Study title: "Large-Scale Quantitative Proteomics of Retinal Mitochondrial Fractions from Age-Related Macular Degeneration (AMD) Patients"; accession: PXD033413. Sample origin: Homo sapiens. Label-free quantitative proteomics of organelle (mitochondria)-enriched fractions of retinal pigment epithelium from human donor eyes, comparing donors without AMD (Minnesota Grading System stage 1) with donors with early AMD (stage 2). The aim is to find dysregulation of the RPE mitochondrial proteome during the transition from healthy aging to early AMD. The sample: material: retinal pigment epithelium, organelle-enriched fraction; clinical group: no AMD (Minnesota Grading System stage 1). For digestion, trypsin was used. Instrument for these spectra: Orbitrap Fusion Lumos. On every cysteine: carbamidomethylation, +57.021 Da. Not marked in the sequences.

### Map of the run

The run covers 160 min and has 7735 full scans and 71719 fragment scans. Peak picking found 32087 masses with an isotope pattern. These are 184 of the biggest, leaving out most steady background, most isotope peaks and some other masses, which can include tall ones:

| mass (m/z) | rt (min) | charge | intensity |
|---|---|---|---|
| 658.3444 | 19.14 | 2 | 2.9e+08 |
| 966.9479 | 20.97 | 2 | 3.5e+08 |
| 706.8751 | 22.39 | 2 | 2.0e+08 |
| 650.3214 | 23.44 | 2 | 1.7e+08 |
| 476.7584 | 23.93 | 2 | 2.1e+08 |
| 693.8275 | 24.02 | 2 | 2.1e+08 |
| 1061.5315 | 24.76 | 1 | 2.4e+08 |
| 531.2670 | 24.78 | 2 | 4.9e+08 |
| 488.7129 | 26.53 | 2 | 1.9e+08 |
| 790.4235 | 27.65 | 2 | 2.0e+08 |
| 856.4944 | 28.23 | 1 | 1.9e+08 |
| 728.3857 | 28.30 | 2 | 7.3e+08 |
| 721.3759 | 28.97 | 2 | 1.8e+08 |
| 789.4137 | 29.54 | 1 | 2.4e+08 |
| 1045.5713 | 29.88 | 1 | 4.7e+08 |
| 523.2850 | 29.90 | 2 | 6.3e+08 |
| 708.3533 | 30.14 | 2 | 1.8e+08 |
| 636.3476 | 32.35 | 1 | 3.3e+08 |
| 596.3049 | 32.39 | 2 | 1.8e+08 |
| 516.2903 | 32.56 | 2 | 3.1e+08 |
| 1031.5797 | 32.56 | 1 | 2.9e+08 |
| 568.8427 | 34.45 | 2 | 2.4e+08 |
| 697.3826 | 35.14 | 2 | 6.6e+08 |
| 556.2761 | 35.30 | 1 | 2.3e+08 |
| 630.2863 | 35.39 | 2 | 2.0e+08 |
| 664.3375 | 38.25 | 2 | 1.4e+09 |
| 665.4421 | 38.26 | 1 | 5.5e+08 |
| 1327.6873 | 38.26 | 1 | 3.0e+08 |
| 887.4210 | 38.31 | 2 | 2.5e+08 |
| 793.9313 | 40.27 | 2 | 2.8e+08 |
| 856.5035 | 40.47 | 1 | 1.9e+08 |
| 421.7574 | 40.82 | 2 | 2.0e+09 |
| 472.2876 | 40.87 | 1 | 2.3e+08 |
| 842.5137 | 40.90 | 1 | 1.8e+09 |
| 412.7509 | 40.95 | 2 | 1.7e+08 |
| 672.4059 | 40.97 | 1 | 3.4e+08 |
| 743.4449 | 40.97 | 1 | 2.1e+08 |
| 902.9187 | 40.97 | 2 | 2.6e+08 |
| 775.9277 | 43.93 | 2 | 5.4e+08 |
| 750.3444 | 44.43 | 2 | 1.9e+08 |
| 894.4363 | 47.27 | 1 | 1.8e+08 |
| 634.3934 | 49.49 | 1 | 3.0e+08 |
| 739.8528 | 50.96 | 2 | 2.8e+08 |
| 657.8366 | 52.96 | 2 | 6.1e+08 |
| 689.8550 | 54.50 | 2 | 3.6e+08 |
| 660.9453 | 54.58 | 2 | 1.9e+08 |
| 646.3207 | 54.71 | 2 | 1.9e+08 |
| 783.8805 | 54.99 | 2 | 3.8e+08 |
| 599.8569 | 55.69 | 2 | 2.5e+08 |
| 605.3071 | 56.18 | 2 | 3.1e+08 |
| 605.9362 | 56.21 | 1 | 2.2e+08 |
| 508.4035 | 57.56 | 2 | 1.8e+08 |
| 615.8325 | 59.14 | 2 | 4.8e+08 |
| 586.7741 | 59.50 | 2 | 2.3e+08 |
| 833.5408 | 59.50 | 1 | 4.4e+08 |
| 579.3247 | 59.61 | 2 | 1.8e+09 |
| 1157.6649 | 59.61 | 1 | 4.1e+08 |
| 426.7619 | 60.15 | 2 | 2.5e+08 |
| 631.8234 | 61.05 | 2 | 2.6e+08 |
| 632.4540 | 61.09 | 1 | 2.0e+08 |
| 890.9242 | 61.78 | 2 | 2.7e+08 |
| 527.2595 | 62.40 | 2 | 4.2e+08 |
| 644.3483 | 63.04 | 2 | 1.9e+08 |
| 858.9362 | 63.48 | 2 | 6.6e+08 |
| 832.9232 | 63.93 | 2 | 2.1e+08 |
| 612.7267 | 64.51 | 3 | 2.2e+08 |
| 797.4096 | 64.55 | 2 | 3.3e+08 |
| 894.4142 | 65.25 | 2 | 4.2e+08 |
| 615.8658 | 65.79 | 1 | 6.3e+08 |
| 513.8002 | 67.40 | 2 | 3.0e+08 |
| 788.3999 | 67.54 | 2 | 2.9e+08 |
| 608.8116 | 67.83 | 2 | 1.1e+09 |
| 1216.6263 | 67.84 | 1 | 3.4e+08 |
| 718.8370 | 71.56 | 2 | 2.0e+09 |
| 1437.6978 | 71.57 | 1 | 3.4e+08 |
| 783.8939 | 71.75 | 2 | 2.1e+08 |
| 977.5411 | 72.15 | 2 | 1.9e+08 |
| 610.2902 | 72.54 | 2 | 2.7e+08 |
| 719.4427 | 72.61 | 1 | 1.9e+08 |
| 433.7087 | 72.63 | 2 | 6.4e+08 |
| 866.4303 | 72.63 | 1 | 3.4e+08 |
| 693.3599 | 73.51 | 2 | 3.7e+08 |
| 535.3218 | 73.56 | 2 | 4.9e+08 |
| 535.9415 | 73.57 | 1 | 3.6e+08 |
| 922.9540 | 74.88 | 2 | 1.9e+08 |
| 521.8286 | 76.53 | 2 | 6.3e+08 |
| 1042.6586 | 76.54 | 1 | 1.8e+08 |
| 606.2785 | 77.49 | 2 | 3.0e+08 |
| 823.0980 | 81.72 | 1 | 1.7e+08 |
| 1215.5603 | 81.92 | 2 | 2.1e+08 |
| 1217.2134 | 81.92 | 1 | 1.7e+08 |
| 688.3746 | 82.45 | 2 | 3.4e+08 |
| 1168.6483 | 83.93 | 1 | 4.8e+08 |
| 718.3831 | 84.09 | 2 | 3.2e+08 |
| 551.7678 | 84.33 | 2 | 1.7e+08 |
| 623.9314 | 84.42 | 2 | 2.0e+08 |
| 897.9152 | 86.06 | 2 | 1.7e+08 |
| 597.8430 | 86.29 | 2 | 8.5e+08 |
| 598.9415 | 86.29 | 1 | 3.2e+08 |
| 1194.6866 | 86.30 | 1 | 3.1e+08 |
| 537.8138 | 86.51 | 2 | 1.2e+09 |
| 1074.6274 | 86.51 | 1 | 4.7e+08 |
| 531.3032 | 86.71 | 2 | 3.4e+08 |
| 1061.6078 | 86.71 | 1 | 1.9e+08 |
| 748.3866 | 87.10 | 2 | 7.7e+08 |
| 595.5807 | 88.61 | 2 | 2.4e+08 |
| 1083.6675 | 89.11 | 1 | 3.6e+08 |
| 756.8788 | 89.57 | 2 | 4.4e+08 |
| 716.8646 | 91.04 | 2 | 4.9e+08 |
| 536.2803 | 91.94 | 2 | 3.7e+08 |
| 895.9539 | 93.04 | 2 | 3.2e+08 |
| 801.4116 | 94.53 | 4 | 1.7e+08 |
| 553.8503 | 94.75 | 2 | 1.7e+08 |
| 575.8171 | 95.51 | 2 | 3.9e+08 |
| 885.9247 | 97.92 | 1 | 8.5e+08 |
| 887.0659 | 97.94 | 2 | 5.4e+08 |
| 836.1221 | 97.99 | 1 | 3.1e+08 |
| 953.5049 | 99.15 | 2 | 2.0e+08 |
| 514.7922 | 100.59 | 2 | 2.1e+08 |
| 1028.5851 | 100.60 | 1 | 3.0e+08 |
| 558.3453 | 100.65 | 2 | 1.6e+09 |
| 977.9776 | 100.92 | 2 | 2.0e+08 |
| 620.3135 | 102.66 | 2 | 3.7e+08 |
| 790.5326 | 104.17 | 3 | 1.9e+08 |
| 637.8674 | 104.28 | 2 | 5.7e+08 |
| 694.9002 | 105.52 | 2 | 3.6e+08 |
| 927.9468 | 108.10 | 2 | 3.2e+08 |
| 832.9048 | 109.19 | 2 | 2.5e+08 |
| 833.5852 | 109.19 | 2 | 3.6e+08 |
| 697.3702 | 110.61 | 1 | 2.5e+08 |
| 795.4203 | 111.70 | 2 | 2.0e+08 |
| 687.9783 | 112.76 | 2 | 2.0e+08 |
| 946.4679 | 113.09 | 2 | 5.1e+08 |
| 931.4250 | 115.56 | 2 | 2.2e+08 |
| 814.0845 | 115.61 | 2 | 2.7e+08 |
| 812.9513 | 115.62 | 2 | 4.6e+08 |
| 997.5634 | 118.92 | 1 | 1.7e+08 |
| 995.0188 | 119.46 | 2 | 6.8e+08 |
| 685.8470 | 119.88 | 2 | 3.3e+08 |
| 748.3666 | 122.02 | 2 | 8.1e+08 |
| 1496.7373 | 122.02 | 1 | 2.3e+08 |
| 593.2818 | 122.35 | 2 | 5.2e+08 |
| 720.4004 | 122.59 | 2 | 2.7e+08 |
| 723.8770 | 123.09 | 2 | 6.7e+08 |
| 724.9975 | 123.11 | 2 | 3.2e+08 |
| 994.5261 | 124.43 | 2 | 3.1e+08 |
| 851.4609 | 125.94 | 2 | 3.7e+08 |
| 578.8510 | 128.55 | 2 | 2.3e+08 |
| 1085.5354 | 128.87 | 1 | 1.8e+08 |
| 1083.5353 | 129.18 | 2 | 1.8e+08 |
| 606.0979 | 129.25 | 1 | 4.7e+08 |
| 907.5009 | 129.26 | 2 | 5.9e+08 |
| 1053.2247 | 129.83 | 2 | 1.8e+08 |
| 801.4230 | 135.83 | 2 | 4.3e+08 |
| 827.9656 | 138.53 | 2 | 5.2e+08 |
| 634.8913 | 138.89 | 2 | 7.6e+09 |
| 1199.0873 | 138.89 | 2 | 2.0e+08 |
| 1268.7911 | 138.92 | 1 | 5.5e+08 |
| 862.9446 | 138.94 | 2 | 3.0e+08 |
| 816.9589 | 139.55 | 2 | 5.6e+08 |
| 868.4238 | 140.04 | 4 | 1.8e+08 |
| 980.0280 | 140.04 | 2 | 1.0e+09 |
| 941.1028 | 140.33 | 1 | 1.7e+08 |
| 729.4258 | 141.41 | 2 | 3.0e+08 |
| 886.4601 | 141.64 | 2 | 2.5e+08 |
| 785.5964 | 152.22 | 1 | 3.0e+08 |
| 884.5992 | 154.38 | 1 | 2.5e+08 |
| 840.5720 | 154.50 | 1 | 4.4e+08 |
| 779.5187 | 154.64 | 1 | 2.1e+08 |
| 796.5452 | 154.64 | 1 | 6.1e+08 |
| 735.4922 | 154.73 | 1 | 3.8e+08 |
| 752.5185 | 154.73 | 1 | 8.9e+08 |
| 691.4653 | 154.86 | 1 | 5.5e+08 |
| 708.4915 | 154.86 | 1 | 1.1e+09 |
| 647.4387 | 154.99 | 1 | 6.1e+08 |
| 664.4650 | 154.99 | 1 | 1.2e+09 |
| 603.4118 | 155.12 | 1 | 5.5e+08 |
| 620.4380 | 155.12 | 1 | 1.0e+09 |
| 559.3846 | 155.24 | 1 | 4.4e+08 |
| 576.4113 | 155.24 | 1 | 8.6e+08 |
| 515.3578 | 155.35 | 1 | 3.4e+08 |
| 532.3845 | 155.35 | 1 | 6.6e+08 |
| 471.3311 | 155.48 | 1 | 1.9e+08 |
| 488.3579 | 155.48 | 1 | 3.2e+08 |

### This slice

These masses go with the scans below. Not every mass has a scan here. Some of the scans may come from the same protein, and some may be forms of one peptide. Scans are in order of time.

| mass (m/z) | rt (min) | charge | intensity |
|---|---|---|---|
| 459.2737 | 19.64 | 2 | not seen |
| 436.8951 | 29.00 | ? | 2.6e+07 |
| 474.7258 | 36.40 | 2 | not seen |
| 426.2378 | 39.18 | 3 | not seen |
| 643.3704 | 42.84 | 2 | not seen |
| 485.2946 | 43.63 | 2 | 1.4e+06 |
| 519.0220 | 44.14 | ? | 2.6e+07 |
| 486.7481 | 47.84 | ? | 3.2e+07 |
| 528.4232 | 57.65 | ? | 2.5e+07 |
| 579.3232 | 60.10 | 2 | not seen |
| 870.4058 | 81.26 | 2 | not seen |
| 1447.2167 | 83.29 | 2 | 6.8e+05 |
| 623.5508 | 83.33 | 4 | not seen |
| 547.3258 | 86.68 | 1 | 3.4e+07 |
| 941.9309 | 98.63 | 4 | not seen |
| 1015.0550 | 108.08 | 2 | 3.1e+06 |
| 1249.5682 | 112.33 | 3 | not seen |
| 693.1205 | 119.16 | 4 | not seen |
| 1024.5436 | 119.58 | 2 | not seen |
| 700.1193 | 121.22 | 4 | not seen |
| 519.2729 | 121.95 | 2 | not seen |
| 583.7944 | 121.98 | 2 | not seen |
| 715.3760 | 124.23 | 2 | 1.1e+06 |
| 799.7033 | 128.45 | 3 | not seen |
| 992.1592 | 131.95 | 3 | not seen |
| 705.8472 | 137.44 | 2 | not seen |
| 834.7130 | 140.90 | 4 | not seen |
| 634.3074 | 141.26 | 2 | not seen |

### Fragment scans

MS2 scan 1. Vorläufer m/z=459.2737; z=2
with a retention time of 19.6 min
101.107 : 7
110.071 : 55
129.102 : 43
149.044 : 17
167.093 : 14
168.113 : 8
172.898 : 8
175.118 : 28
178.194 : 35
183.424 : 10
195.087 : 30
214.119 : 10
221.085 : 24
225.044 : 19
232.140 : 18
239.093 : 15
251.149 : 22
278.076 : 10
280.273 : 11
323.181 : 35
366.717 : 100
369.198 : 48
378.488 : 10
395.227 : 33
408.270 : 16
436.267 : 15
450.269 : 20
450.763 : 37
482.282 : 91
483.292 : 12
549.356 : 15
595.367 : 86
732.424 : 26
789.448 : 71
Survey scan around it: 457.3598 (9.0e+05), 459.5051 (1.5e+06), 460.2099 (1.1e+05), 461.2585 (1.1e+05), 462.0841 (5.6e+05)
What each peak is: y1 175.118; y2 232.140; y3 369.198; y4 482.282; y5 595.367; y6 732.424; y6²⁺ 366.717; y7 789.448; y7²⁺ 395.227; b3 323.181; b4 436.267; b2-H2O 168.113; a1 101.107; a4 408.270; p-H2O²⁺ 450.269; p-NH3²⁺ 450.763; int. GH-CO 167.093; int. GH 195.087; int. HL 251.149; Imm-H 110.071
Rank 1: KGHLIHGR
Match probability: 99%
Protein: Acid ceramidase (ASAH1, Q13510)

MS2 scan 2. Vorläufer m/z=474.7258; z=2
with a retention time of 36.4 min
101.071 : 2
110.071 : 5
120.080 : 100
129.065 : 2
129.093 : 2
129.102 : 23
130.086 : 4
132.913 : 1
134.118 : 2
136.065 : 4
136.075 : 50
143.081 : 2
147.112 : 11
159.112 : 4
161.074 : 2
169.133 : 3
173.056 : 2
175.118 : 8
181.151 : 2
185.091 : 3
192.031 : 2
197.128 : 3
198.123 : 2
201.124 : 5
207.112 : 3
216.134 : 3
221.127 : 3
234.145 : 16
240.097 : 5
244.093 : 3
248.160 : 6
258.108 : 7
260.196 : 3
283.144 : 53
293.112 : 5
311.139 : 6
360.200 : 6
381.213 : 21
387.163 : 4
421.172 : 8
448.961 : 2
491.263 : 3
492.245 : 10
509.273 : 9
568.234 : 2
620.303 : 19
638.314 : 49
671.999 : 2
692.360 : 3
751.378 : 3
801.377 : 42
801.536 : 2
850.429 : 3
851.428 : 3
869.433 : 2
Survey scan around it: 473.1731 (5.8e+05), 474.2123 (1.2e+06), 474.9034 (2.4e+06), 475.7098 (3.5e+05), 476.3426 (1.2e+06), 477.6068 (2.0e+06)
What each peak is: y1 147.112; y2 234.145; y3 381.213; y4 509.273; y5 638.314; y6 801.377; b2 311.139; b4 568.234; y1-H2O 129.102; y1-NH3 130.086; y2-H2O 216.134; y4-H2O 491.263; y4-NH3 492.245; y5-H2O 620.303; a2 283.144; int. EQ-H2O 240.097; int. EQ 258.108; int. YE 293.112; int. YEQ 421.172; Imm-Q 101.071; Imm-F 120.080; Imm-Y 136.075
Rank 1: FYEQFSK
Match probability: 99%
Protein: Heat shock protein HSP 90-alpha (HSP90AA1, P07900)

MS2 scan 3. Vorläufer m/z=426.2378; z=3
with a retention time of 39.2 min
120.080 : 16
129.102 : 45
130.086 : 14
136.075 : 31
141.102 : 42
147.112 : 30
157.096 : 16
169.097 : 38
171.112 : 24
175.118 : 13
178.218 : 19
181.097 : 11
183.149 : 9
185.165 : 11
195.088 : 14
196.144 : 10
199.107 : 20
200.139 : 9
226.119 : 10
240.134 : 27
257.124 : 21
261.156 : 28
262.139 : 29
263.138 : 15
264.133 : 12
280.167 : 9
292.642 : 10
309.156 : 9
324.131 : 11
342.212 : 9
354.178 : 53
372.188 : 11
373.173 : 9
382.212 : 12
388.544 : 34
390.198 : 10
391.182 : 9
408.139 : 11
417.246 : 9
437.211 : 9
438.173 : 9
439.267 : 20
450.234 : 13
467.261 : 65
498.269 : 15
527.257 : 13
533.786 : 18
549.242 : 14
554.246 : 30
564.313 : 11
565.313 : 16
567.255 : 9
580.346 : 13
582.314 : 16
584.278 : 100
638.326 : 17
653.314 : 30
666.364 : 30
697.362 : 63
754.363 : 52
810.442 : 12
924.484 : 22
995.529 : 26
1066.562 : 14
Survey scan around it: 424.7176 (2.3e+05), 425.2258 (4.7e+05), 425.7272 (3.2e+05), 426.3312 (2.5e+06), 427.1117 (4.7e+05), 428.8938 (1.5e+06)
What each peak is: y1 147.112; y2 261.156; y3 390.198; y4 527.257; y4²⁺ 264.133; y5 584.278; y5²⁺ 292.642; y6 697.362; y7 810.442; y8 924.484; y9 995.529; y9²⁺ 498.269; y10 1066.562; y10²⁺ 533.786; y11²⁺ 582.314; y11³⁺ 388.544; b5 467.261; b6 580.346; y1-H2O 129.102; y1-NH3 130.086; y3-H2O 372.188; y3-NH3 373.173; y5-NH3 567.255; b5-NH3 450.234; a2 183.149; a5 439.267; int. PAA 240.134; int. AAN 257.124; int. GHE 324.131; int. PAAN 354.178; int. LGHE 437.211; int. GHEN 438.173
Rank 1: IPAANILGHENK
Match probability: 99%
Protein: Isovaleryl-CoA dehydrogenase, mitochondrial (IVD, P26440)

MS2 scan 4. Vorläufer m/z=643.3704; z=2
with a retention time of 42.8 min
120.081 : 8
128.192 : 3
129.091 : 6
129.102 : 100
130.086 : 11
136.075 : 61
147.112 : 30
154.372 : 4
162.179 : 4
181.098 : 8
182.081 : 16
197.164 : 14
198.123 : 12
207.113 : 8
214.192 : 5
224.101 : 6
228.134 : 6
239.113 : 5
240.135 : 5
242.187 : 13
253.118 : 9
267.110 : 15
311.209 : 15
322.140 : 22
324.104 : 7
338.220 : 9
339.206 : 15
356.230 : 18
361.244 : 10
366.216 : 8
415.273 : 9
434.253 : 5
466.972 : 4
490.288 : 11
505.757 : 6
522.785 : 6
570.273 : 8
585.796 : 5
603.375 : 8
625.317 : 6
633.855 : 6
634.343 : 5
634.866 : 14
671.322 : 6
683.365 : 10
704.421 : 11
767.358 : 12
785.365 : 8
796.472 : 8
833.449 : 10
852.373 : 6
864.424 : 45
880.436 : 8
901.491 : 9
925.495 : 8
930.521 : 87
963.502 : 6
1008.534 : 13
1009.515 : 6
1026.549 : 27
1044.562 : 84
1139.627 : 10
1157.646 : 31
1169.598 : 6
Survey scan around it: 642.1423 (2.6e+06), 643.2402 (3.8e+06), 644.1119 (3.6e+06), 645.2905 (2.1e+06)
What each peak is: y1 147.112; y3 361.244; y4 490.288; y5 603.375; y6 704.421; y7 833.449; y8 930.521; y9 1044.562; y9²⁺ 522.785; y10 1157.646; b2 242.187; b3 356.230; b6 683.365; b7 796.472; b8 925.495; b9 1026.549; b10 1139.627; y1-H2O 129.102; y1-NH3 130.086; b3-H2O 338.220; b3-NH3 339.206; b9-H2O 1008.534; b9-NH3 1009.515; a2 214.192; p-NH3²⁺ 634.866; int. IN 228.134
Rank 1: KINPETLETIK
Match probability: 99%
Protein: Retinoid isomerohydrolase (RPE65, Q16518)

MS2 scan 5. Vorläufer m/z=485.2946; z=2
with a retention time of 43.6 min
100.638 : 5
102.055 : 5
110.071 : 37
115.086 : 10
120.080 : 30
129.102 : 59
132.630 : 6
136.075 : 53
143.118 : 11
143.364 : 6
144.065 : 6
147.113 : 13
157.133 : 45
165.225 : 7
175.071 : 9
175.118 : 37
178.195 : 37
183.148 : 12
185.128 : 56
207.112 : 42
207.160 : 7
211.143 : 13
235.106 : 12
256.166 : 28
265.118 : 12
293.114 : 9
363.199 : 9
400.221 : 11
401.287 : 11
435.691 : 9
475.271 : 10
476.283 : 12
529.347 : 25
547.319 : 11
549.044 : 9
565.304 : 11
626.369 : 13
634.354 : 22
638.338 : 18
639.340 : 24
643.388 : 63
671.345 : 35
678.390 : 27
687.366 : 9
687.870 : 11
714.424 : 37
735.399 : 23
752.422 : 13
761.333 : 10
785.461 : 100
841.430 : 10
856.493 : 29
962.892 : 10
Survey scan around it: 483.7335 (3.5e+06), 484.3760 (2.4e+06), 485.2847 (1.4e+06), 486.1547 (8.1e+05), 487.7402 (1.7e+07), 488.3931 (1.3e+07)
What each peak is: y1 175.118; y3 401.287; y5 529.347; y6 643.388; y7 714.424; y8 785.461; y9 856.493; b2 185.128; b3 256.166; a2 157.133
Rank 1: LAAANGALLR
Match probability: 99%
Protein: Transmembrane protein 268 (TMEM268, Q5VZI3)
Likely co-fragmented peptide: SFTSALTSR, 2+, precursor 485.25. Ions: b2 235.106; y3 363.199; y4 476.283; y5 547.319; y6 634.354; y7 735.399

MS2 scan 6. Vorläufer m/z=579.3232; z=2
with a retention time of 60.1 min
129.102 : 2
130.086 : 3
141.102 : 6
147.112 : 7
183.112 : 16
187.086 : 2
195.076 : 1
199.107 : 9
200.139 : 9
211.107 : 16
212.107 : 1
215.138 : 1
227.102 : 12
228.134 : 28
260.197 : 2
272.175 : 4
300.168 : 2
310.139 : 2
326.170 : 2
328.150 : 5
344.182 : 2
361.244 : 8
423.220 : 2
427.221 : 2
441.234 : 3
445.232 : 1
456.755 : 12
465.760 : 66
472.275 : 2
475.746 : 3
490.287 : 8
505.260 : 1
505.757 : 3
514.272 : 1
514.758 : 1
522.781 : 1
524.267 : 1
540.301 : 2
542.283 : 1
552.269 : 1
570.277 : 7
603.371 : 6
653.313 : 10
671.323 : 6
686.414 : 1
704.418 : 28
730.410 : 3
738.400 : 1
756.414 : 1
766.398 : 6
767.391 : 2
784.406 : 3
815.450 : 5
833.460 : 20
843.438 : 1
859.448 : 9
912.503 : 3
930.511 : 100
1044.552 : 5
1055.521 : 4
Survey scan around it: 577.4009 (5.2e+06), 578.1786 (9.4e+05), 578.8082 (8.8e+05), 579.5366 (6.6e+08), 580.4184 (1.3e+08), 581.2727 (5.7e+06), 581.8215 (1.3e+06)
Against scan 4, the neutral mass is about 128.09 Da lighter. The peaks in common include that scan's y3, y4, y5, y6, y7, y8, y9 and y9²⁺. Shifted by that mass: scan 4's b3 to 228.134 (b2 here).
What each peak is: y1 147.112; y2 260.197; y3 361.244; y4 490.287; y5 603.371; y6 704.418; y7 833.460; y8 930.511; y8²⁺ 465.760; y9 1044.552; y9²⁺ 522.781; b2 228.134; y1-H2O 129.102; y1-NH3 130.086; y4-H2O 472.275; y6-H2O 686.414; y7-H2O 815.450; y8-H2O 912.503; y8-H2O²⁺ 456.755; y9-NH3²⁺ 514.272; b2-NH3 211.107; a2 200.139; int. PE-CO 199.107; int. TL 215.138; int. PE 227.102; int. PET-H2O 310.139; int. ETL-H2O 326.170; int. PET 328.150; int. ETL 344.182; int. PETL 441.234; int. TLET 445.232; int. PETLE 570.277; int. PETLET 671.323
Rank 1: INPETLETIK
Match probability: 99%
Protein: Retinoid isomerohydrolase (RPE65, Q16518)

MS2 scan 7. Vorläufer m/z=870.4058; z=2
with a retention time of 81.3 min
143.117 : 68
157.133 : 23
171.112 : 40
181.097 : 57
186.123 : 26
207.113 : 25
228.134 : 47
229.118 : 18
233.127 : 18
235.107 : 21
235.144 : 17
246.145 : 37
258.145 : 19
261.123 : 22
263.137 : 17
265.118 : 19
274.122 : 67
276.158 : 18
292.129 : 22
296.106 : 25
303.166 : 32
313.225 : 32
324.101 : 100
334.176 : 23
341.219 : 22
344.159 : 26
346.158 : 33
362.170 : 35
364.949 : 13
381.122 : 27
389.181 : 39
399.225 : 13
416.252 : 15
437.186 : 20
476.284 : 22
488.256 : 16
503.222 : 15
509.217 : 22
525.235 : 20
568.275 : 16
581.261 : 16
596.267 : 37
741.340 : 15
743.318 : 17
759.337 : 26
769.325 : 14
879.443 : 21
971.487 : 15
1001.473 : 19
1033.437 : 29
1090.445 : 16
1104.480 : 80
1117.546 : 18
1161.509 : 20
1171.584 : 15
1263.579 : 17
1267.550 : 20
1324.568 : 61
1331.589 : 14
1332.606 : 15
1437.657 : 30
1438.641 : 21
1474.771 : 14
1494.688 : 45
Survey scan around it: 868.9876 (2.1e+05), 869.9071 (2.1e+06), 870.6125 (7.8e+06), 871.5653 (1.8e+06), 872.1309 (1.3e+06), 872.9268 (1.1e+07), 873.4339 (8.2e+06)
What each peak is: y2 246.145; y3 303.166; y4 416.252; y9 971.487; b2 324.101; b3 381.122; b4 509.217; b6 769.325; b8 1033.437; b9 1104.480; b10 1267.550; b11 1324.568; b12 1437.657; b13 1494.688; y2-H2O 228.134; y2-NH3 229.118; y4-NH3 399.225; a2 296.106; a6 741.340; int. AYG 292.129; int. YGL 334.176; int. GLGL 341.219; int. PYT-H2O 344.159; int. PYT 362.170; int. PYTY 525.235; int. PYTYA 596.267; int. PYTYAY 759.337
Rank 1: YCGKPYTYAYGLGLN
Match probability: 99%
Protein: Retinoid isomerohydrolase (RPE65, Q16518)

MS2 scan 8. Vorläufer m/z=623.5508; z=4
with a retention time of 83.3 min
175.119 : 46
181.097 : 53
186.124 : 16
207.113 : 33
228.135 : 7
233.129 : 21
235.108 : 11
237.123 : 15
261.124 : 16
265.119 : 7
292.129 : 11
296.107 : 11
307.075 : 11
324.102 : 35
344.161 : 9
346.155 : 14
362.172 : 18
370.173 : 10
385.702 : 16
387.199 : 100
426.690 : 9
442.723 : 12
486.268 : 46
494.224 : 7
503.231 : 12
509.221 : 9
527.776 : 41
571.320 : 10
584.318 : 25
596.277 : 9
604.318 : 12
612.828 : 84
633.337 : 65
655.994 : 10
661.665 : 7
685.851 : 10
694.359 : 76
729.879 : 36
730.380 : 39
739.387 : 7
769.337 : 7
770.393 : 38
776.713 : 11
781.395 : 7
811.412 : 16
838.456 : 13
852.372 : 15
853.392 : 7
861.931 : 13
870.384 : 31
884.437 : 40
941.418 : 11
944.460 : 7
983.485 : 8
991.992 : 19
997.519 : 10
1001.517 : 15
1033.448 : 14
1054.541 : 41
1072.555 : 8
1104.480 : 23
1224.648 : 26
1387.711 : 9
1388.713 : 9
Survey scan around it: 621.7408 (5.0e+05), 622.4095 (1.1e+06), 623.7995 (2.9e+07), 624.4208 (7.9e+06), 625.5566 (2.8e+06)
Against scan 7, this peptide measures about 751.38 Da heavier. Recurring here: that scan's b2, b4, b6, b8 and b9. Moved by the same mass: scan 7's y2 to 997.519 (y8 here), y3 to 1054.541 (y9 here).
What each peak is: y1 175.119; y3 387.199; y4 486.268; y5 633.337; y6 770.393; y6²⁺ 385.702; y7 884.437; y7²⁺ 442.723; y8 997.519; y9 1054.541; y9²⁺ 527.776; y10²⁺ 584.318; y11 1224.648; y11²⁺ 612.828; y12 1387.711; y12²⁺ 694.359; y13²⁺ 729.879; y14²⁺ 811.412; y15²⁺ 861.931; y17²⁺ 991.992; y17³⁺ 661.665; y20³⁺ 776.713; b2 324.102; b4 509.221; b6 769.337; b7 870.384; b8 1033.448; b9 1104.480; y3-NH3 370.173; y11-NH3²⁺ 604.318; y12-NH3²⁺ 685.851; y17-NH3²⁺ 983.485; b7-H2O 852.372; b7-H2O²⁺ 426.690; a2 296.107; int. GK 186.124; int. YA-CO 207.113; int. LN 228.135; int. PY-CO 233.129; int. YA 235.108; int. YT-CO 237.123; int. PY 261.124; int. YT 265.119; int. AYG 292.129; int. PYT-H2O 344.161; int. CGK 346.155; int. PYT 362.172; y13²⁺ isotope 730.380; y12 isotope 1388.713
Rank 1: YCGKPYTYAYGLGLNHFVPDR
Match probability: 99%
Protein: Retinoid isomerohydrolase (RPE65, Q16518)

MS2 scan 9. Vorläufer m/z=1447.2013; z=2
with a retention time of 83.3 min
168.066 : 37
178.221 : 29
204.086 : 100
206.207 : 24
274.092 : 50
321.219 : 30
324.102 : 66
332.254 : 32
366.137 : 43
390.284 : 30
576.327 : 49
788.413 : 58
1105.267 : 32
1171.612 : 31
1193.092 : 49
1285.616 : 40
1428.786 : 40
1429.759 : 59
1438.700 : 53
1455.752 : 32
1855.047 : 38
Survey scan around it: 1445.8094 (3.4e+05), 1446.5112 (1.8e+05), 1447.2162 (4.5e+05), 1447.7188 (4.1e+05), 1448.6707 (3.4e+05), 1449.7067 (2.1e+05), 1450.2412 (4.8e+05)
What each peak is: y4 576.327; y6 788.413; y9 1171.612; y12 1455.752; b2 324.102
Rank 1: YCGKPYTYAYGLGLNHFVPDRLCK with an M+1 precursor
Match probability: 60%
Protein: Retinoid isomerohydrolase (RPE65, Q16518), if the peptide is right

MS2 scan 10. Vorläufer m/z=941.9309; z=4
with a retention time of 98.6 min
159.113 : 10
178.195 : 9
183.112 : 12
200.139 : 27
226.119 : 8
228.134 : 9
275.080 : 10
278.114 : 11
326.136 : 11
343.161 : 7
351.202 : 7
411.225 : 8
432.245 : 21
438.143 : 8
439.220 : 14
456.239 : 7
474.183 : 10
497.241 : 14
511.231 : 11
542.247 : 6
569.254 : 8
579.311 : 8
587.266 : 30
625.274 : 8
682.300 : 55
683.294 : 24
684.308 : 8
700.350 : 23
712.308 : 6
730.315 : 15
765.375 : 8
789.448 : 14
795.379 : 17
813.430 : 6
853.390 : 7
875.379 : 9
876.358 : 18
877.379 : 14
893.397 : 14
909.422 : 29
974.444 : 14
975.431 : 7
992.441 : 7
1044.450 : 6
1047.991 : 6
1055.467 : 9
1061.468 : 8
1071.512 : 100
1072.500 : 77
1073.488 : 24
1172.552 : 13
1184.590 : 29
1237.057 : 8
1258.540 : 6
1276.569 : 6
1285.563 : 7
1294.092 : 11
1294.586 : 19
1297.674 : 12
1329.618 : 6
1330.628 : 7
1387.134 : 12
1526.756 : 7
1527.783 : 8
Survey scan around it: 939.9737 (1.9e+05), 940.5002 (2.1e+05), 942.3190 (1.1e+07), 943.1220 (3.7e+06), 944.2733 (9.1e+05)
What each peak is: y3 351.202; y4 511.231; y5 625.274; y6 682.300; y7 795.379; y8 909.422; y9 1072.500; y12 1329.618; y21²⁺ 1172.552; y24²⁺ 1294.092; y26²⁺ 1387.134; b2 228.134; b3 343.161; b4 456.239; b6 730.315; b7 893.397; b8 992.441; y9-NH3 1055.467; y24-NH3²⁺ 1285.563; b3-NH3 326.136; b4-NH3 439.220; b6-H2O 712.308; b7-H2O 875.379; b7-NH3 876.358; b8-H2O 974.444; b8-NH3 975.431; b9-H2O 1061.468; b11-NH3 1276.569; a2 200.139; int. CN 275.080; int. NY 278.114; int. CNY 438.143; y24²⁺ isotope 1294.586; y12 isotope 1330.628
Rank 1: QVDLCNYVSVN(+0.98)GATAHPHIENDGTVYNIGNCFGK
Match probability: 75%
Other contenders: QVDLCNYVSVNGATAHPHIEN(+0.98)DGTVYNIGNCFGK (confidence 10%)
Positional isomers that this scan does not fully resolve.
Protein: Retinoid isomerohydrolase (RPE65, Q16518)

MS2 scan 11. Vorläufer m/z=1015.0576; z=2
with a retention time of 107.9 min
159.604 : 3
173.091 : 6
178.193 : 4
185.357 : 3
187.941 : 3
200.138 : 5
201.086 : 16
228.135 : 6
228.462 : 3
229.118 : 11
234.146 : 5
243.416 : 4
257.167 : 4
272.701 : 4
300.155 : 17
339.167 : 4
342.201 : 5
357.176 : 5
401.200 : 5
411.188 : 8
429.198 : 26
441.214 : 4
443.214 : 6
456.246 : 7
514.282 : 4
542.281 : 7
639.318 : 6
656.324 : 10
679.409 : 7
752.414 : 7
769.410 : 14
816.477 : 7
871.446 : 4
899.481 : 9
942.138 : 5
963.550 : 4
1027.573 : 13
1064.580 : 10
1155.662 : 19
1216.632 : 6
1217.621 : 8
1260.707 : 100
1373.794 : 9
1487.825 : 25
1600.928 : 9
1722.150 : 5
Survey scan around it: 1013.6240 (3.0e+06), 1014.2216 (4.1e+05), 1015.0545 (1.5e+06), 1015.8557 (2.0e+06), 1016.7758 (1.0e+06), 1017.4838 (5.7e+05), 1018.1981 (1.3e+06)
What each peak is: y2 234.146; y6 679.409; y7 816.477; y8 963.550; y9 1064.580; y11 1260.707; y12 1373.794; y13 1487.825; y14 1600.928; b2 201.086; b3 300.155; b4 429.198; b5 542.281; b6 656.324; b7 769.410; b4-H2O 411.188; a2 173.091; a4 401.200; int. IN-CO 200.138; int. IN 228.135; int. EV 229.118; int. EIN-H2O 339.167; int. VEI 342.201; int. EIN 357.176; int. VEIN 456.246
Rank 1: AEVEINIPVTFHGLFKKS
Match probability: 99%
Protein: Retinoid isomerohydrolase (RPE65, Q16518)

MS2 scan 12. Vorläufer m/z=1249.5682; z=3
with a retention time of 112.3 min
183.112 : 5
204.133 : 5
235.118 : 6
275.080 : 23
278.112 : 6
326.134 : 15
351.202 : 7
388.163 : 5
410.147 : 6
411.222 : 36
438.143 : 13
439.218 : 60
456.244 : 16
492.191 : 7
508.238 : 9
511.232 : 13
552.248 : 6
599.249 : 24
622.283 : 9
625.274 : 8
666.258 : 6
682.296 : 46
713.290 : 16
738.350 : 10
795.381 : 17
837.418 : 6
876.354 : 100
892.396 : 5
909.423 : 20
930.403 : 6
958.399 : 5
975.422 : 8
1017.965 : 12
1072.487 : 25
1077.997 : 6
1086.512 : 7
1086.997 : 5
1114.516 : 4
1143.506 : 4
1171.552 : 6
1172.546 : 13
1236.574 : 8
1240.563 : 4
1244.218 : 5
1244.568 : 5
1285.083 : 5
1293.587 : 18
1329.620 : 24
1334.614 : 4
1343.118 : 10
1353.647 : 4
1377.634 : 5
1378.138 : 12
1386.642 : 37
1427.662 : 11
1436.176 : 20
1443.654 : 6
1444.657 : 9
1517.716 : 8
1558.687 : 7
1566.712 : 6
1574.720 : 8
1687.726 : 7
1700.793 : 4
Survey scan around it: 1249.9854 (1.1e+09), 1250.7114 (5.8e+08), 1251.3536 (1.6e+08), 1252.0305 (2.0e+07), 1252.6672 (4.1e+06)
What each peak is: y2 204.133; y3 351.202; y4 511.232; y5 625.274; y6 682.296; y7 795.381; y8 909.423; y9 1072.487; y10 1171.552; y12 1329.620; y13 1444.657; y14 1558.687; y15 1687.726; y18²⁺ 1017.965; y21²⁺ 1172.546; y23²⁺ 1236.574; y24²⁺ 1293.587; y25²⁺ 1343.118; y26²⁺ 1386.642; y27²⁺ 1436.176; y28²⁺ 1517.716; y29²⁺ 1574.720; b3 326.134; b4 439.218; b5 599.249; b6 713.290; b7 876.354; b8 975.422; y8-NH3 892.396; y19-NH3²⁺ 1077.997; y24-NH3²⁺ 1285.083; y25-NH3²⁺ 1334.614; y26-H2O²⁺ 1377.634; y26-NH3²⁺ 1378.138; y27-NH3²⁺ 1427.662; b8-NH3 958.399; b10-H2O 1143.506; a2 183.112; a4 411.222; int. HP 235.118; int. CN 275.080; int. NY 278.112; int. LCN 388.163; int. CNY 438.143
Rank 1: (-17.03)-QVDLCNYVSVNGATAHPHIENDGTVYNIGNCFGK
Match probability: 99%
Protein: Retinoid isomerohydrolase (RPE65, Q16518)

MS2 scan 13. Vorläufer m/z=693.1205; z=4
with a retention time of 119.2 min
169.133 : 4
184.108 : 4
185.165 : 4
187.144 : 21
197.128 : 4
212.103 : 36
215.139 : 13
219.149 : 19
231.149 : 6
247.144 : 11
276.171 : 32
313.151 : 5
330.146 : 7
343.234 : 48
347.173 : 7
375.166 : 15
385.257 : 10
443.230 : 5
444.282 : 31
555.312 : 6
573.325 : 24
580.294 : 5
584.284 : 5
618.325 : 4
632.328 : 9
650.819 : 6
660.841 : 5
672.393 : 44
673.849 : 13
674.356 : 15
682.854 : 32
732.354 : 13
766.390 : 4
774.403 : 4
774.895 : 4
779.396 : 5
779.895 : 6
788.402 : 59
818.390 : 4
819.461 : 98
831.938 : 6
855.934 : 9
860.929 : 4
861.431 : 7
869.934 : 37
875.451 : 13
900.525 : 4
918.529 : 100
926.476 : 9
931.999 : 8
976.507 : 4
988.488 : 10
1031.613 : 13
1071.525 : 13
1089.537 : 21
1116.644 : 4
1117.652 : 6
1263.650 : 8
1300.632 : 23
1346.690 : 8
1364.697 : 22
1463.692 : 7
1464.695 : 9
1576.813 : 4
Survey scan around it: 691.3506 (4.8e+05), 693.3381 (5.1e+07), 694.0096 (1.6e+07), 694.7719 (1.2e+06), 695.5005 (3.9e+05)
What each peak is: y3 343.234; y4 444.282; y5 573.325; y6 672.393; y7 819.461; y8 918.529; y9 1031.613; b2 276.171; b11 1263.650; b11²⁺ 632.328; b12 1364.697; b12²⁺ 682.854; b14²⁺ 788.402; b15²⁺ 869.934; b15³⁺ 580.294; b16²⁺ 926.476; y5-H2O 555.312; y8-H2O 900.525; b4-NH3 443.230; b12-H2O 1346.690; b12-H2O²⁺ 673.849; b14-H2O²⁺ 779.396; b14-NH3²⁺ 779.895; b15-H2O²⁺ 860.929; int. PV-CO 169.133; int. PN-CO 184.108; int. LT-CO 187.144; int. PV 197.128; int. PN 212.103; int. LT 215.139; int. VF-CO 219.149; int. VF 247.144; int. TPN 313.151; int. PNY 375.166; int. PSYVH 584.284; b12-H2O²⁺ isotope 674.356; b15-H2O²⁺ isotope 861.431
Rank 1: FKPSYVHSFGLTPNYIVFVETPVK
Match probability: 90%
Protein: Retinoid isomerohydrolase (RPE65, Q16518)

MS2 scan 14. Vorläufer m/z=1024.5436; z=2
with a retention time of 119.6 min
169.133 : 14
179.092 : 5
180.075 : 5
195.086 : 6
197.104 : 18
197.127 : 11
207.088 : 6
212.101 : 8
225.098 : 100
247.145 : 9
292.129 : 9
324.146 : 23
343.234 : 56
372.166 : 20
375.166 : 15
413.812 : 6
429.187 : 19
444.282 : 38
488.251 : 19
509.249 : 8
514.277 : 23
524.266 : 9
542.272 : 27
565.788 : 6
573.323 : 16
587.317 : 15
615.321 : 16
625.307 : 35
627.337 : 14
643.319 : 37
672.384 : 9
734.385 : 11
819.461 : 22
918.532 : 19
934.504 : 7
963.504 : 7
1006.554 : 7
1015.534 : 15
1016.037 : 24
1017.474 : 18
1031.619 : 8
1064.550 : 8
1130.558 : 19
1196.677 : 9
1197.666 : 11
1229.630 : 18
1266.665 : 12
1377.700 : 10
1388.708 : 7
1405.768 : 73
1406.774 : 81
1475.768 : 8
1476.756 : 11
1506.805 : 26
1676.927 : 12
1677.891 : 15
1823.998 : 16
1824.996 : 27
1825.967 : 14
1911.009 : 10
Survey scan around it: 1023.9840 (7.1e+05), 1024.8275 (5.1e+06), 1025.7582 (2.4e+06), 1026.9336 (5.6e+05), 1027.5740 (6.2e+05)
Against scan 13, the neutral mass is about 721.38 Da lighter. The peaks in common include scan 13's y3, y4, y5, y6, y7, y8 and y9. Moved by the same mass, divided by the ion's charge: that scan's b11 to 542.272 (b5 here), b12 to 643.319 (b6 here), b15²⁺ to 509.249 (b9²⁺ here), b16²⁺ to 565.788 (b10²⁺ here).
What each peak is: y3 343.234; y4 444.282; y5 573.323; y6 672.384; y7 819.461; y8 918.532; y9 1031.619; y12 1405.768; y13 1506.805; y15 1676.927; y16 1823.998; y17 1911.009; b2 225.098; b3 372.166; b4 429.187; b5 542.272; b6 643.319; b9 1017.474; b9²⁺ 509.249; b10 1130.558; b10²⁺ 565.788; b11 1229.630; b11²⁺ 615.321; b13 1475.768; b2-H2O 207.088; b5-H2O 524.266; b6-H2O 625.307; a2 197.104; a5 514.277; p-H2O²⁺ 1015.534; p-NH3²⁺ 1016.037; int. PV-CO 169.133; int. PV 197.127; int. PN 212.101; int. VF 247.145; int. SFG 292.129; int. PNY 375.166; int. PNYI 488.251; int. PNYIV 587.317; int. PNYIVF 734.385; y12 isotope 1406.774; y16 isotope 1824.996
Rank 1: HSFGLTPNYIVFVETPVK
Match probability: 99%
Protein: Retinoid isomerohydrolase (RPE65, Q16518)

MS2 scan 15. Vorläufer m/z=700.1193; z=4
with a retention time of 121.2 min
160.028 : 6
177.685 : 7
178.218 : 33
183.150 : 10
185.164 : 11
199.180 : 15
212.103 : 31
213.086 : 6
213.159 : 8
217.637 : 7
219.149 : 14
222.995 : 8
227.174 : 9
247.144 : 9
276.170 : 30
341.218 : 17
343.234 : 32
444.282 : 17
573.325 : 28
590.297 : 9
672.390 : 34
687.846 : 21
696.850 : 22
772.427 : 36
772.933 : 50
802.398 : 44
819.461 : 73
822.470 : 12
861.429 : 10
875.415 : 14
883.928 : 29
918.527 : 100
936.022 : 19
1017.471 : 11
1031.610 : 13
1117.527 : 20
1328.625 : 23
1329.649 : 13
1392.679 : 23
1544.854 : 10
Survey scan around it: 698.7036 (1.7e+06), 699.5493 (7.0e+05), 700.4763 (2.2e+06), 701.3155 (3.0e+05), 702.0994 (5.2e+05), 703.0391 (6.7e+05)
What each peak is: y3 343.234; y4 444.282; y5 573.325; y6 672.390; y7 819.461; y8 918.527; y9 1031.610; b2 276.170; b12²⁺ 696.850; b14²⁺ 802.398; b15²⁺ 883.928; b12-H2O²⁺ 687.846; b15-NH3²⁺ 875.415; int. IV-CO 185.164; int. PN 212.103; int. PS(+27.99) 213.086; int. IV 213.159; int. VF-CO 219.149; int. VF 247.144
Rank 1: FKPS(+27.99)YVHSFGLTPNYIVFVETPVK
Match probability: 15%
Other contenders: FKPSYVHS(+27.99)FGLTPNYIVFVETPVK (confidence 15%)
Positional isomers that this scan does not fully resolve.
Protein: Retinoid isomerohydrolase (RPE65, Q16518), if the peptide is right

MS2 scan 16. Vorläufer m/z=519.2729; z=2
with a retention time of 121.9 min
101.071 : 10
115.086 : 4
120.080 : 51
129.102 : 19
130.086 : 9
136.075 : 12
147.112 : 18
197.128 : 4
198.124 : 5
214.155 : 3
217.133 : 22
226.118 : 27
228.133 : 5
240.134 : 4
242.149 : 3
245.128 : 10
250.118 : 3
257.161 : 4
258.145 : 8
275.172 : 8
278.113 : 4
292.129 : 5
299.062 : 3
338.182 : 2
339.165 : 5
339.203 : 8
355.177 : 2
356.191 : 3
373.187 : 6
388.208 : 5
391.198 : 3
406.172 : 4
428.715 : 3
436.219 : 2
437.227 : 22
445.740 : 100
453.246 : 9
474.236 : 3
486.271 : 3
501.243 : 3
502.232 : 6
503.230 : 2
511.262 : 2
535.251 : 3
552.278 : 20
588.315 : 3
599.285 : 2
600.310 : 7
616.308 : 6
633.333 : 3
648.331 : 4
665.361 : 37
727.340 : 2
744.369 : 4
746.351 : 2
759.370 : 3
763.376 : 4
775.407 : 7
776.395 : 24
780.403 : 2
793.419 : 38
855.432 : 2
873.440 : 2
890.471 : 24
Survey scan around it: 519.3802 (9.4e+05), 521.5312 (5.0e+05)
What each peak is: y1 147.112; y2 275.172; y4 552.278; y5 665.361; y6 793.419; y7 890.471; y7²⁺ 445.740; b2 245.128; b3 373.187; b4 486.271; b5 600.310; b6 763.376; y1-H2O 129.102; y1-NH3 130.086; y2-H2O 257.161; y2-NH3 258.145; y4-NH3 535.251; y5-NH3 648.331; y6-NH3 776.395; y7-NH3²⁺ 437.227; b3-H2O 355.177; b6-NH3 746.351; a2 217.133; int. PQ-CO 198.124; int. QI-CO 214.155; int. PQ 226.118; int. IN 228.133; int. QI 242.149; int. NY-CO 250.118; int. NY 278.113; int. YQ 292.129; int. PQI 339.203; int. QIN 356.191; int. INY 391.198; int. NYQ 406.172; int. PQIN 453.246; int. PQINY 616.308; int. PQINYQ 744.369; Imm-Q 101.071; Imm-F 120.080; Imm-Y 136.075
Rank 1: FPQINYQK
Match probability: 99%
Protein: Retinoid isomerohydrolase (RPE65, Q16518)

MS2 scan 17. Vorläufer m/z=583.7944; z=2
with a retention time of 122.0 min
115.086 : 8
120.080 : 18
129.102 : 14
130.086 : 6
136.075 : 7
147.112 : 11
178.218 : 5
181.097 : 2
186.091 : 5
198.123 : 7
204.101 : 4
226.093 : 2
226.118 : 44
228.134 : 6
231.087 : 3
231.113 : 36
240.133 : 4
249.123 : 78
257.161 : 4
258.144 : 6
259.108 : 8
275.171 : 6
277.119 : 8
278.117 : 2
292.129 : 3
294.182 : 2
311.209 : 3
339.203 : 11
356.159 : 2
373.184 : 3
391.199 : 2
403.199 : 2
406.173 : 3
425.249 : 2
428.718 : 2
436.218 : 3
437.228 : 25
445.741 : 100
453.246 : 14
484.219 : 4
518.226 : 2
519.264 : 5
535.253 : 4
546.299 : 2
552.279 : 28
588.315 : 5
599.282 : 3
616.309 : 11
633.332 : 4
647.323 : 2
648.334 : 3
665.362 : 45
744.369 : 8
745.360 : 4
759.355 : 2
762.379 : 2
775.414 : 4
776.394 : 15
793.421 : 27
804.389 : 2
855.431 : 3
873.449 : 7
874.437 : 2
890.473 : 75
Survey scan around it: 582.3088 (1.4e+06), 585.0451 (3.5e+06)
Against scan 16, the neutral mass is about 129.04 Da heavier. The peaks in common include scan 16's y1, y2, y4, y5, y6, y7 and y7²⁺.
What each peak is: y1 147.112; y2 275.171; y4 552.279; y5 665.362; y6 793.421; y7 890.473; y7²⁺ 445.741; b2 277.119; y1-H2O 129.102; y1-NH3 130.086; y2-H2O 257.161; y2-NH3 258.144; y4-NH3 535.253; y5-NH3 648.334; y6-NH3 776.394; y7-NH3 873.449; y7-NH3²⁺ 437.228; b2-H2O 259.108; b3-H2O 356.159; b4-H2O 484.219; a2 249.123; int. PQ-CO 198.123; int. PQ 226.118; int. IN 228.134; int. YQ 292.129; int. PQI 339.203; int. INY 391.199; int. NYQ 406.173; int. PQIN 453.246; int. PQINY 616.309; int. PQINYQ 744.369; Imm-F 120.080; Imm-Y 136.075
Rank 1: EFPQINYQK
Match probability: 99%
Protein: Retinoid isomerohydrolase (RPE65, Q16518)

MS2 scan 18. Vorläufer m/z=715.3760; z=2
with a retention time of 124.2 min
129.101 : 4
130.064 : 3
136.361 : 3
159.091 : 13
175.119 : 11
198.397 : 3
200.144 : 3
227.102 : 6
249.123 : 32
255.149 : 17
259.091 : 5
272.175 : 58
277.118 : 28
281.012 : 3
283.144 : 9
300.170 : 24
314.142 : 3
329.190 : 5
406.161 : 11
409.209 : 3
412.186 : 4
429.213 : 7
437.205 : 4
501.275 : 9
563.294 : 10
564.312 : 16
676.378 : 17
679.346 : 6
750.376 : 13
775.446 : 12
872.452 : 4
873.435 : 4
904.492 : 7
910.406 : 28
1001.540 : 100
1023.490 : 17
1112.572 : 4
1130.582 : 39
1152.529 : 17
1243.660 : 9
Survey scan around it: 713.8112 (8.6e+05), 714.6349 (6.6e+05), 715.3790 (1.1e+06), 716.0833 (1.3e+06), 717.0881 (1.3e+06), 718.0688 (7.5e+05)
What each peak is: y1 175.119; y2 272.175; y3 329.190; y5 563.294; y6 676.378; y7 775.446; y8 904.492; y9 1001.540; y9²⁺ 501.275; y10 1130.582; y11 1243.660; b2 300.170; b3 429.213; y2-NH3 255.149; y10-H2O 1112.572; int. EP 227.102; Imm-W 159.091
Rank 1: WLEPEVLFSGPR
Match probability: 99%
Protein: Retinoid isomerohydrolase (RPE65, Q16518)

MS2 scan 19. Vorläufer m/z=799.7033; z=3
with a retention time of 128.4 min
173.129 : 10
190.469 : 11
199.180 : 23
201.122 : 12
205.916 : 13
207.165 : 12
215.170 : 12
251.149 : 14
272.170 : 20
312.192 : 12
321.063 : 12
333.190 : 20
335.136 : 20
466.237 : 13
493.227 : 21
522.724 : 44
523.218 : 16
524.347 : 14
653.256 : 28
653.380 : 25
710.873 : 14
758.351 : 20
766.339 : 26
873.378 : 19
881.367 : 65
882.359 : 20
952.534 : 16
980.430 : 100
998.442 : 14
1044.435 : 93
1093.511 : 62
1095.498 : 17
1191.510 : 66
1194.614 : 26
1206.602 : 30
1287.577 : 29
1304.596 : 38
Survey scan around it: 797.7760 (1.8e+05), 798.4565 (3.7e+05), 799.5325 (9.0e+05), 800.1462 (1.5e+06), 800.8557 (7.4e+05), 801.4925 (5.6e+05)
What each peak is: y2 333.190; y3 493.227; y4 653.256; y5 766.339; y6 881.367; y7 980.430; y8 1093.511; y9 1206.602; b2 251.149; b4 466.237; b6 758.351; b7 873.378; b9 1044.435; b9²⁺ 522.724; b10 1191.510; b11 1304.596; b11-NH3 1287.577
Rank 1: HINTYEDNGFLIVDLCCWK
Match probability: 99%
Protein: Retinoid isomerohydrolase (RPE65, Q16518)

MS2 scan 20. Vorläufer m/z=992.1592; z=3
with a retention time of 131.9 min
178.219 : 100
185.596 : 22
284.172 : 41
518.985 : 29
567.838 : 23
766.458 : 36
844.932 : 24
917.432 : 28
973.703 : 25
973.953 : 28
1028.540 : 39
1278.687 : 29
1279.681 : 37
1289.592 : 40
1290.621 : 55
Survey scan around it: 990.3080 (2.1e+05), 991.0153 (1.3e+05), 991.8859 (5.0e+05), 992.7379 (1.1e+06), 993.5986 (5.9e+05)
What each peak is: y2 284.172; y7 766.458; y9 1028.540; y11 1278.687; b8 917.432; b12 1289.592; b17²⁺ 973.953; y11 isotope 1279.681
Rank 1: RCGPGLFEVGSEPFYHLFDGQALLHK
Match probability: 60%
Protein: Retinoid isomerohydrolase (RPE65, Q16518), if the peptide is right

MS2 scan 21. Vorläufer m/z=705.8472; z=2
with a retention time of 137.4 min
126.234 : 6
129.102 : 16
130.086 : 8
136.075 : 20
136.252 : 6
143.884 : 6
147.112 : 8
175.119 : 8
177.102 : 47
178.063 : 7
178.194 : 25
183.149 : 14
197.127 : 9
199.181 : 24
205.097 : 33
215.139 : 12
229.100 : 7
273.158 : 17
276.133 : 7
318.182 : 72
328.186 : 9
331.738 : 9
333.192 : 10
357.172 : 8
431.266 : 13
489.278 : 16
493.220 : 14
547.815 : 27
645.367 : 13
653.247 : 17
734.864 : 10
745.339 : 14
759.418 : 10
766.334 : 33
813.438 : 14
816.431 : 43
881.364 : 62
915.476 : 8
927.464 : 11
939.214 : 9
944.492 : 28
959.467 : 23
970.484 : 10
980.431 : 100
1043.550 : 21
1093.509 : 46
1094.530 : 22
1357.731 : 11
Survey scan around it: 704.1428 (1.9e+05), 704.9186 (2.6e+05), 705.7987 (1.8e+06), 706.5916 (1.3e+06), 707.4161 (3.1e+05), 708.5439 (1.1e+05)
Against scan 19, the neutral mass is about 986.41 Da lighter. Shared peaks include that scan's y2, y3, y4, y5, y6, y7 and y8. Shifted by that mass: that scan's b10 to 205.097 (b2 here), b11 to 318.182 (b3 here).
What each peak is: y1 147.112; y2 333.192; y3 493.220; y4 653.247; y5 766.334; y6 881.364; y7 980.431; y8 1093.509; b2 205.097; b3 318.182; b4 431.266; b6 645.367; y1-H2O 129.102; y1-NH3 130.086; a2 177.102; int. IVD 328.186
Rank 1: GFLIVDLCCWK
Match probability: 99%
Protein: Retinoid isomerohydrolase (RPE65, Q16518)

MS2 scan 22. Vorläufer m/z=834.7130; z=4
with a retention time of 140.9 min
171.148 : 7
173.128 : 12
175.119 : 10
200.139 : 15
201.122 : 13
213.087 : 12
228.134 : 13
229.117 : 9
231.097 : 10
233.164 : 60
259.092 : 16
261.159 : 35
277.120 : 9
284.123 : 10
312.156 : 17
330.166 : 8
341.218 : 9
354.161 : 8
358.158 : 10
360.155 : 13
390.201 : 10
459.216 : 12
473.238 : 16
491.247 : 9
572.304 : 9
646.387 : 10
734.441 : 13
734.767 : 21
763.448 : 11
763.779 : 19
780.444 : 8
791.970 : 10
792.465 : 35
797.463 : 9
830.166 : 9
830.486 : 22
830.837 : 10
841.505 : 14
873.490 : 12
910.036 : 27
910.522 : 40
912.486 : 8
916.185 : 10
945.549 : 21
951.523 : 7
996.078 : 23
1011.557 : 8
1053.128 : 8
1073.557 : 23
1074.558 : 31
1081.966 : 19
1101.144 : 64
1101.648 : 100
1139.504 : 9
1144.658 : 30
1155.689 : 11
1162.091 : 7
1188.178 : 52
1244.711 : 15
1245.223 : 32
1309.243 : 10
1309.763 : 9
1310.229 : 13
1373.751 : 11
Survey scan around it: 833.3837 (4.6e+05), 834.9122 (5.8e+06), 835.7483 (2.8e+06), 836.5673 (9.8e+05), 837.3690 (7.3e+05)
What each peak is: y1 175.119; y6 646.387; y8 945.549; y10 1155.689; y14²⁺ 791.970; y15²⁺ 841.505; y16²⁺ 910.036; y18²⁺ 996.078; y20²⁺ 1101.144; y20³⁺ 734.441; y21²⁺ 1144.658; y21³⁺ 763.448; y22²⁺ 1188.178; y22³⁺ 792.465; y23²⁺ 1244.711; y24²⁺ 1309.243; y25²⁺ 1373.751; y25³⁺ 916.185; b2 261.159; b3 390.201; b4 491.247; b4-H2O 473.238; b5-H2O 572.304; a2 233.164; int. TV-CO 173.128; int. TV 201.122; int. ET-H2O 213.087; int. VE 229.117; int. ET 231.097; int. EE 259.092; int. FE 277.120; int. ETV-H2O 312.156; int. ETV 330.166; int. VEE 358.158; y21³⁺ isotope 763.779; y20²⁺ isotope 1101.648; y23²⁺ isotope 1245.223
Rank 1: LFETVEELSSPLTAHVTGRIPLWLTGSLLR
Match probability: 99%
Protein: Retinoid isomerohydrolase (RPE65, Q16518)

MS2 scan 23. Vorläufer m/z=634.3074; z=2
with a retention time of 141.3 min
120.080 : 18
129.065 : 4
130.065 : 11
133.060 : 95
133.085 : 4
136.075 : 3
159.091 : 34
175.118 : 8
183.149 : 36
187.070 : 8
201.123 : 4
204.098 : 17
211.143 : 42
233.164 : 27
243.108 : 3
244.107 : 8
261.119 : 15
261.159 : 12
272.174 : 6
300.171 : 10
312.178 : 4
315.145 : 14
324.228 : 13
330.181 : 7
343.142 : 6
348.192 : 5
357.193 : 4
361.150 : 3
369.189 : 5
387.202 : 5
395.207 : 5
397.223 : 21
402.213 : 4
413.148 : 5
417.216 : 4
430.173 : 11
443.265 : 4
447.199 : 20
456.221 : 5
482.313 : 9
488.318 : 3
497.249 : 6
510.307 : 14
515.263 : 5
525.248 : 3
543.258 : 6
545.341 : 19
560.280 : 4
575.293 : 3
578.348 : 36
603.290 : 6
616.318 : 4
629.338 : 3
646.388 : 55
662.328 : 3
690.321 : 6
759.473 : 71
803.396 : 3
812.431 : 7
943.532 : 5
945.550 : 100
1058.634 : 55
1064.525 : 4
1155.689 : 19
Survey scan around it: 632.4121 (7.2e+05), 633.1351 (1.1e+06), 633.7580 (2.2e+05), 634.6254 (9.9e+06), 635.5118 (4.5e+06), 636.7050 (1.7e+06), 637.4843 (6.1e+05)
What each peak is: y1 133.060; y2 204.098; y3 261.119; y4 447.199; y5 560.280; b2 261.159; b3 348.192; b9 1064.525; y2-NH3 187.070; y3-H2O 243.108; y4-NH3 430.173; y5-NH3 543.258; b3-H2O 330.181; b4-H2O 417.216; b5-H2O 603.290; b6-H2O 690.321; b7-H2O 803.396; a2 233.164; int. WGA 315.145; int. SSW-H2O 343.142; int. LWG 357.193; int. SSW 361.150; int. WSL-H2O 369.189; int. WSL 387.202; Imm-F 120.080; Imm-W 159.091
Rank 1: FLSSWSLWGAN
Match probability: 99%
Protein: Retinoid isomerohydrolase (RPE65, Q16518)

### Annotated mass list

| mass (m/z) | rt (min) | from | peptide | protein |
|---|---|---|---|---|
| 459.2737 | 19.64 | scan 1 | KGHLIHGR | ASAH1 |
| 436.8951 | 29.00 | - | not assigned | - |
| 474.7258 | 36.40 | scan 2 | FYEQFSK | HSP90AA1 |
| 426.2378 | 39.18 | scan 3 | IPAANILGHENK | IVD |
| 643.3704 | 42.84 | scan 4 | KINPETLETIK | RPE65 |
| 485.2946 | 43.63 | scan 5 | LAAANGALLR | TMEM268 |
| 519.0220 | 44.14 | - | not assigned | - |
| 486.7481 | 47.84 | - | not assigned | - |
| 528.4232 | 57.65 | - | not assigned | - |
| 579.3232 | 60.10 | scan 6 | INPETLETIK | RPE65 |
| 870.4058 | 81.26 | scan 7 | YCGKPYTYAYGLGLN | RPE65 |
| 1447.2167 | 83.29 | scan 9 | YCGKPYTYAYGLGLNHFVPDRLCK with an M+1 precursor (uncertain) | RPE65, if the peptide is right |
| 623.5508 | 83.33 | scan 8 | YCGKPYTYAYGLGLNHFVPDR | RPE65 |
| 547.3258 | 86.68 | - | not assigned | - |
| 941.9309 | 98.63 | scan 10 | QVDLCNYVSVN(+0.98)GATAHPHIENDGTVYNIGNCFGK (site uncertain) | RPE65 |
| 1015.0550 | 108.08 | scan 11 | AEVEINIPVTFHGLFKKS | RPE65 |
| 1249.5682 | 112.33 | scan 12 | (-17.03)-QVDLCNYVSVNGATAHPHIENDGTVYNIGNCFGK | RPE65 |
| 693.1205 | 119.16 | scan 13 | FKPSYVHSFGLTPNYIVFVETPVK | RPE65 |
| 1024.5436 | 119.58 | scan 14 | HSFGLTPNYIVFVETPVK | RPE65 |
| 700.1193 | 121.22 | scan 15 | FKPS(+27.99)YVHSFGLTPNYIVFVETPVK (only a guess) | RPE65, if the peptide is right |
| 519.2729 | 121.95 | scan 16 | FPQINYQK | RPE65 |
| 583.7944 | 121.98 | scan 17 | EFPQINYQK | RPE65 |
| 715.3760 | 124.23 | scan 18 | WLEPEVLFSGPR | RPE65 |
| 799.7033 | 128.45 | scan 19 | HINTYEDNGFLIVDLCCWK | RPE65 |
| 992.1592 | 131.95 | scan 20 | RCGPGLFEVGSEPFYHLFDGQALLHK (uncertain) | RPE65, if the peptide is right |
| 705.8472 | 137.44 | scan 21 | GFLIVDLCCWK | RPE65 |
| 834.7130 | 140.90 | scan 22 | LFETVEELSSPLTAHVTGRIPLWLTGSLLR | RPE65 |
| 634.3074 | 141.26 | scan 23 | FLSSWSLWGAN | RPE65 |

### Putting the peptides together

- Scans 4, 6, 7, 8, 10, 11, 12, 13, 14, 16, 17, 18, 19, 21, 22 and 23: 15 peptides of Retinoid isomerohydrolase (RPE65, Q16518). These scans cover residues 15-44, 154-198, 235-258, 264-274, 314-332, 402-413, 417-446 and 516-533 of its 533 residues. Scans 9, 15 and 20 may belong here too.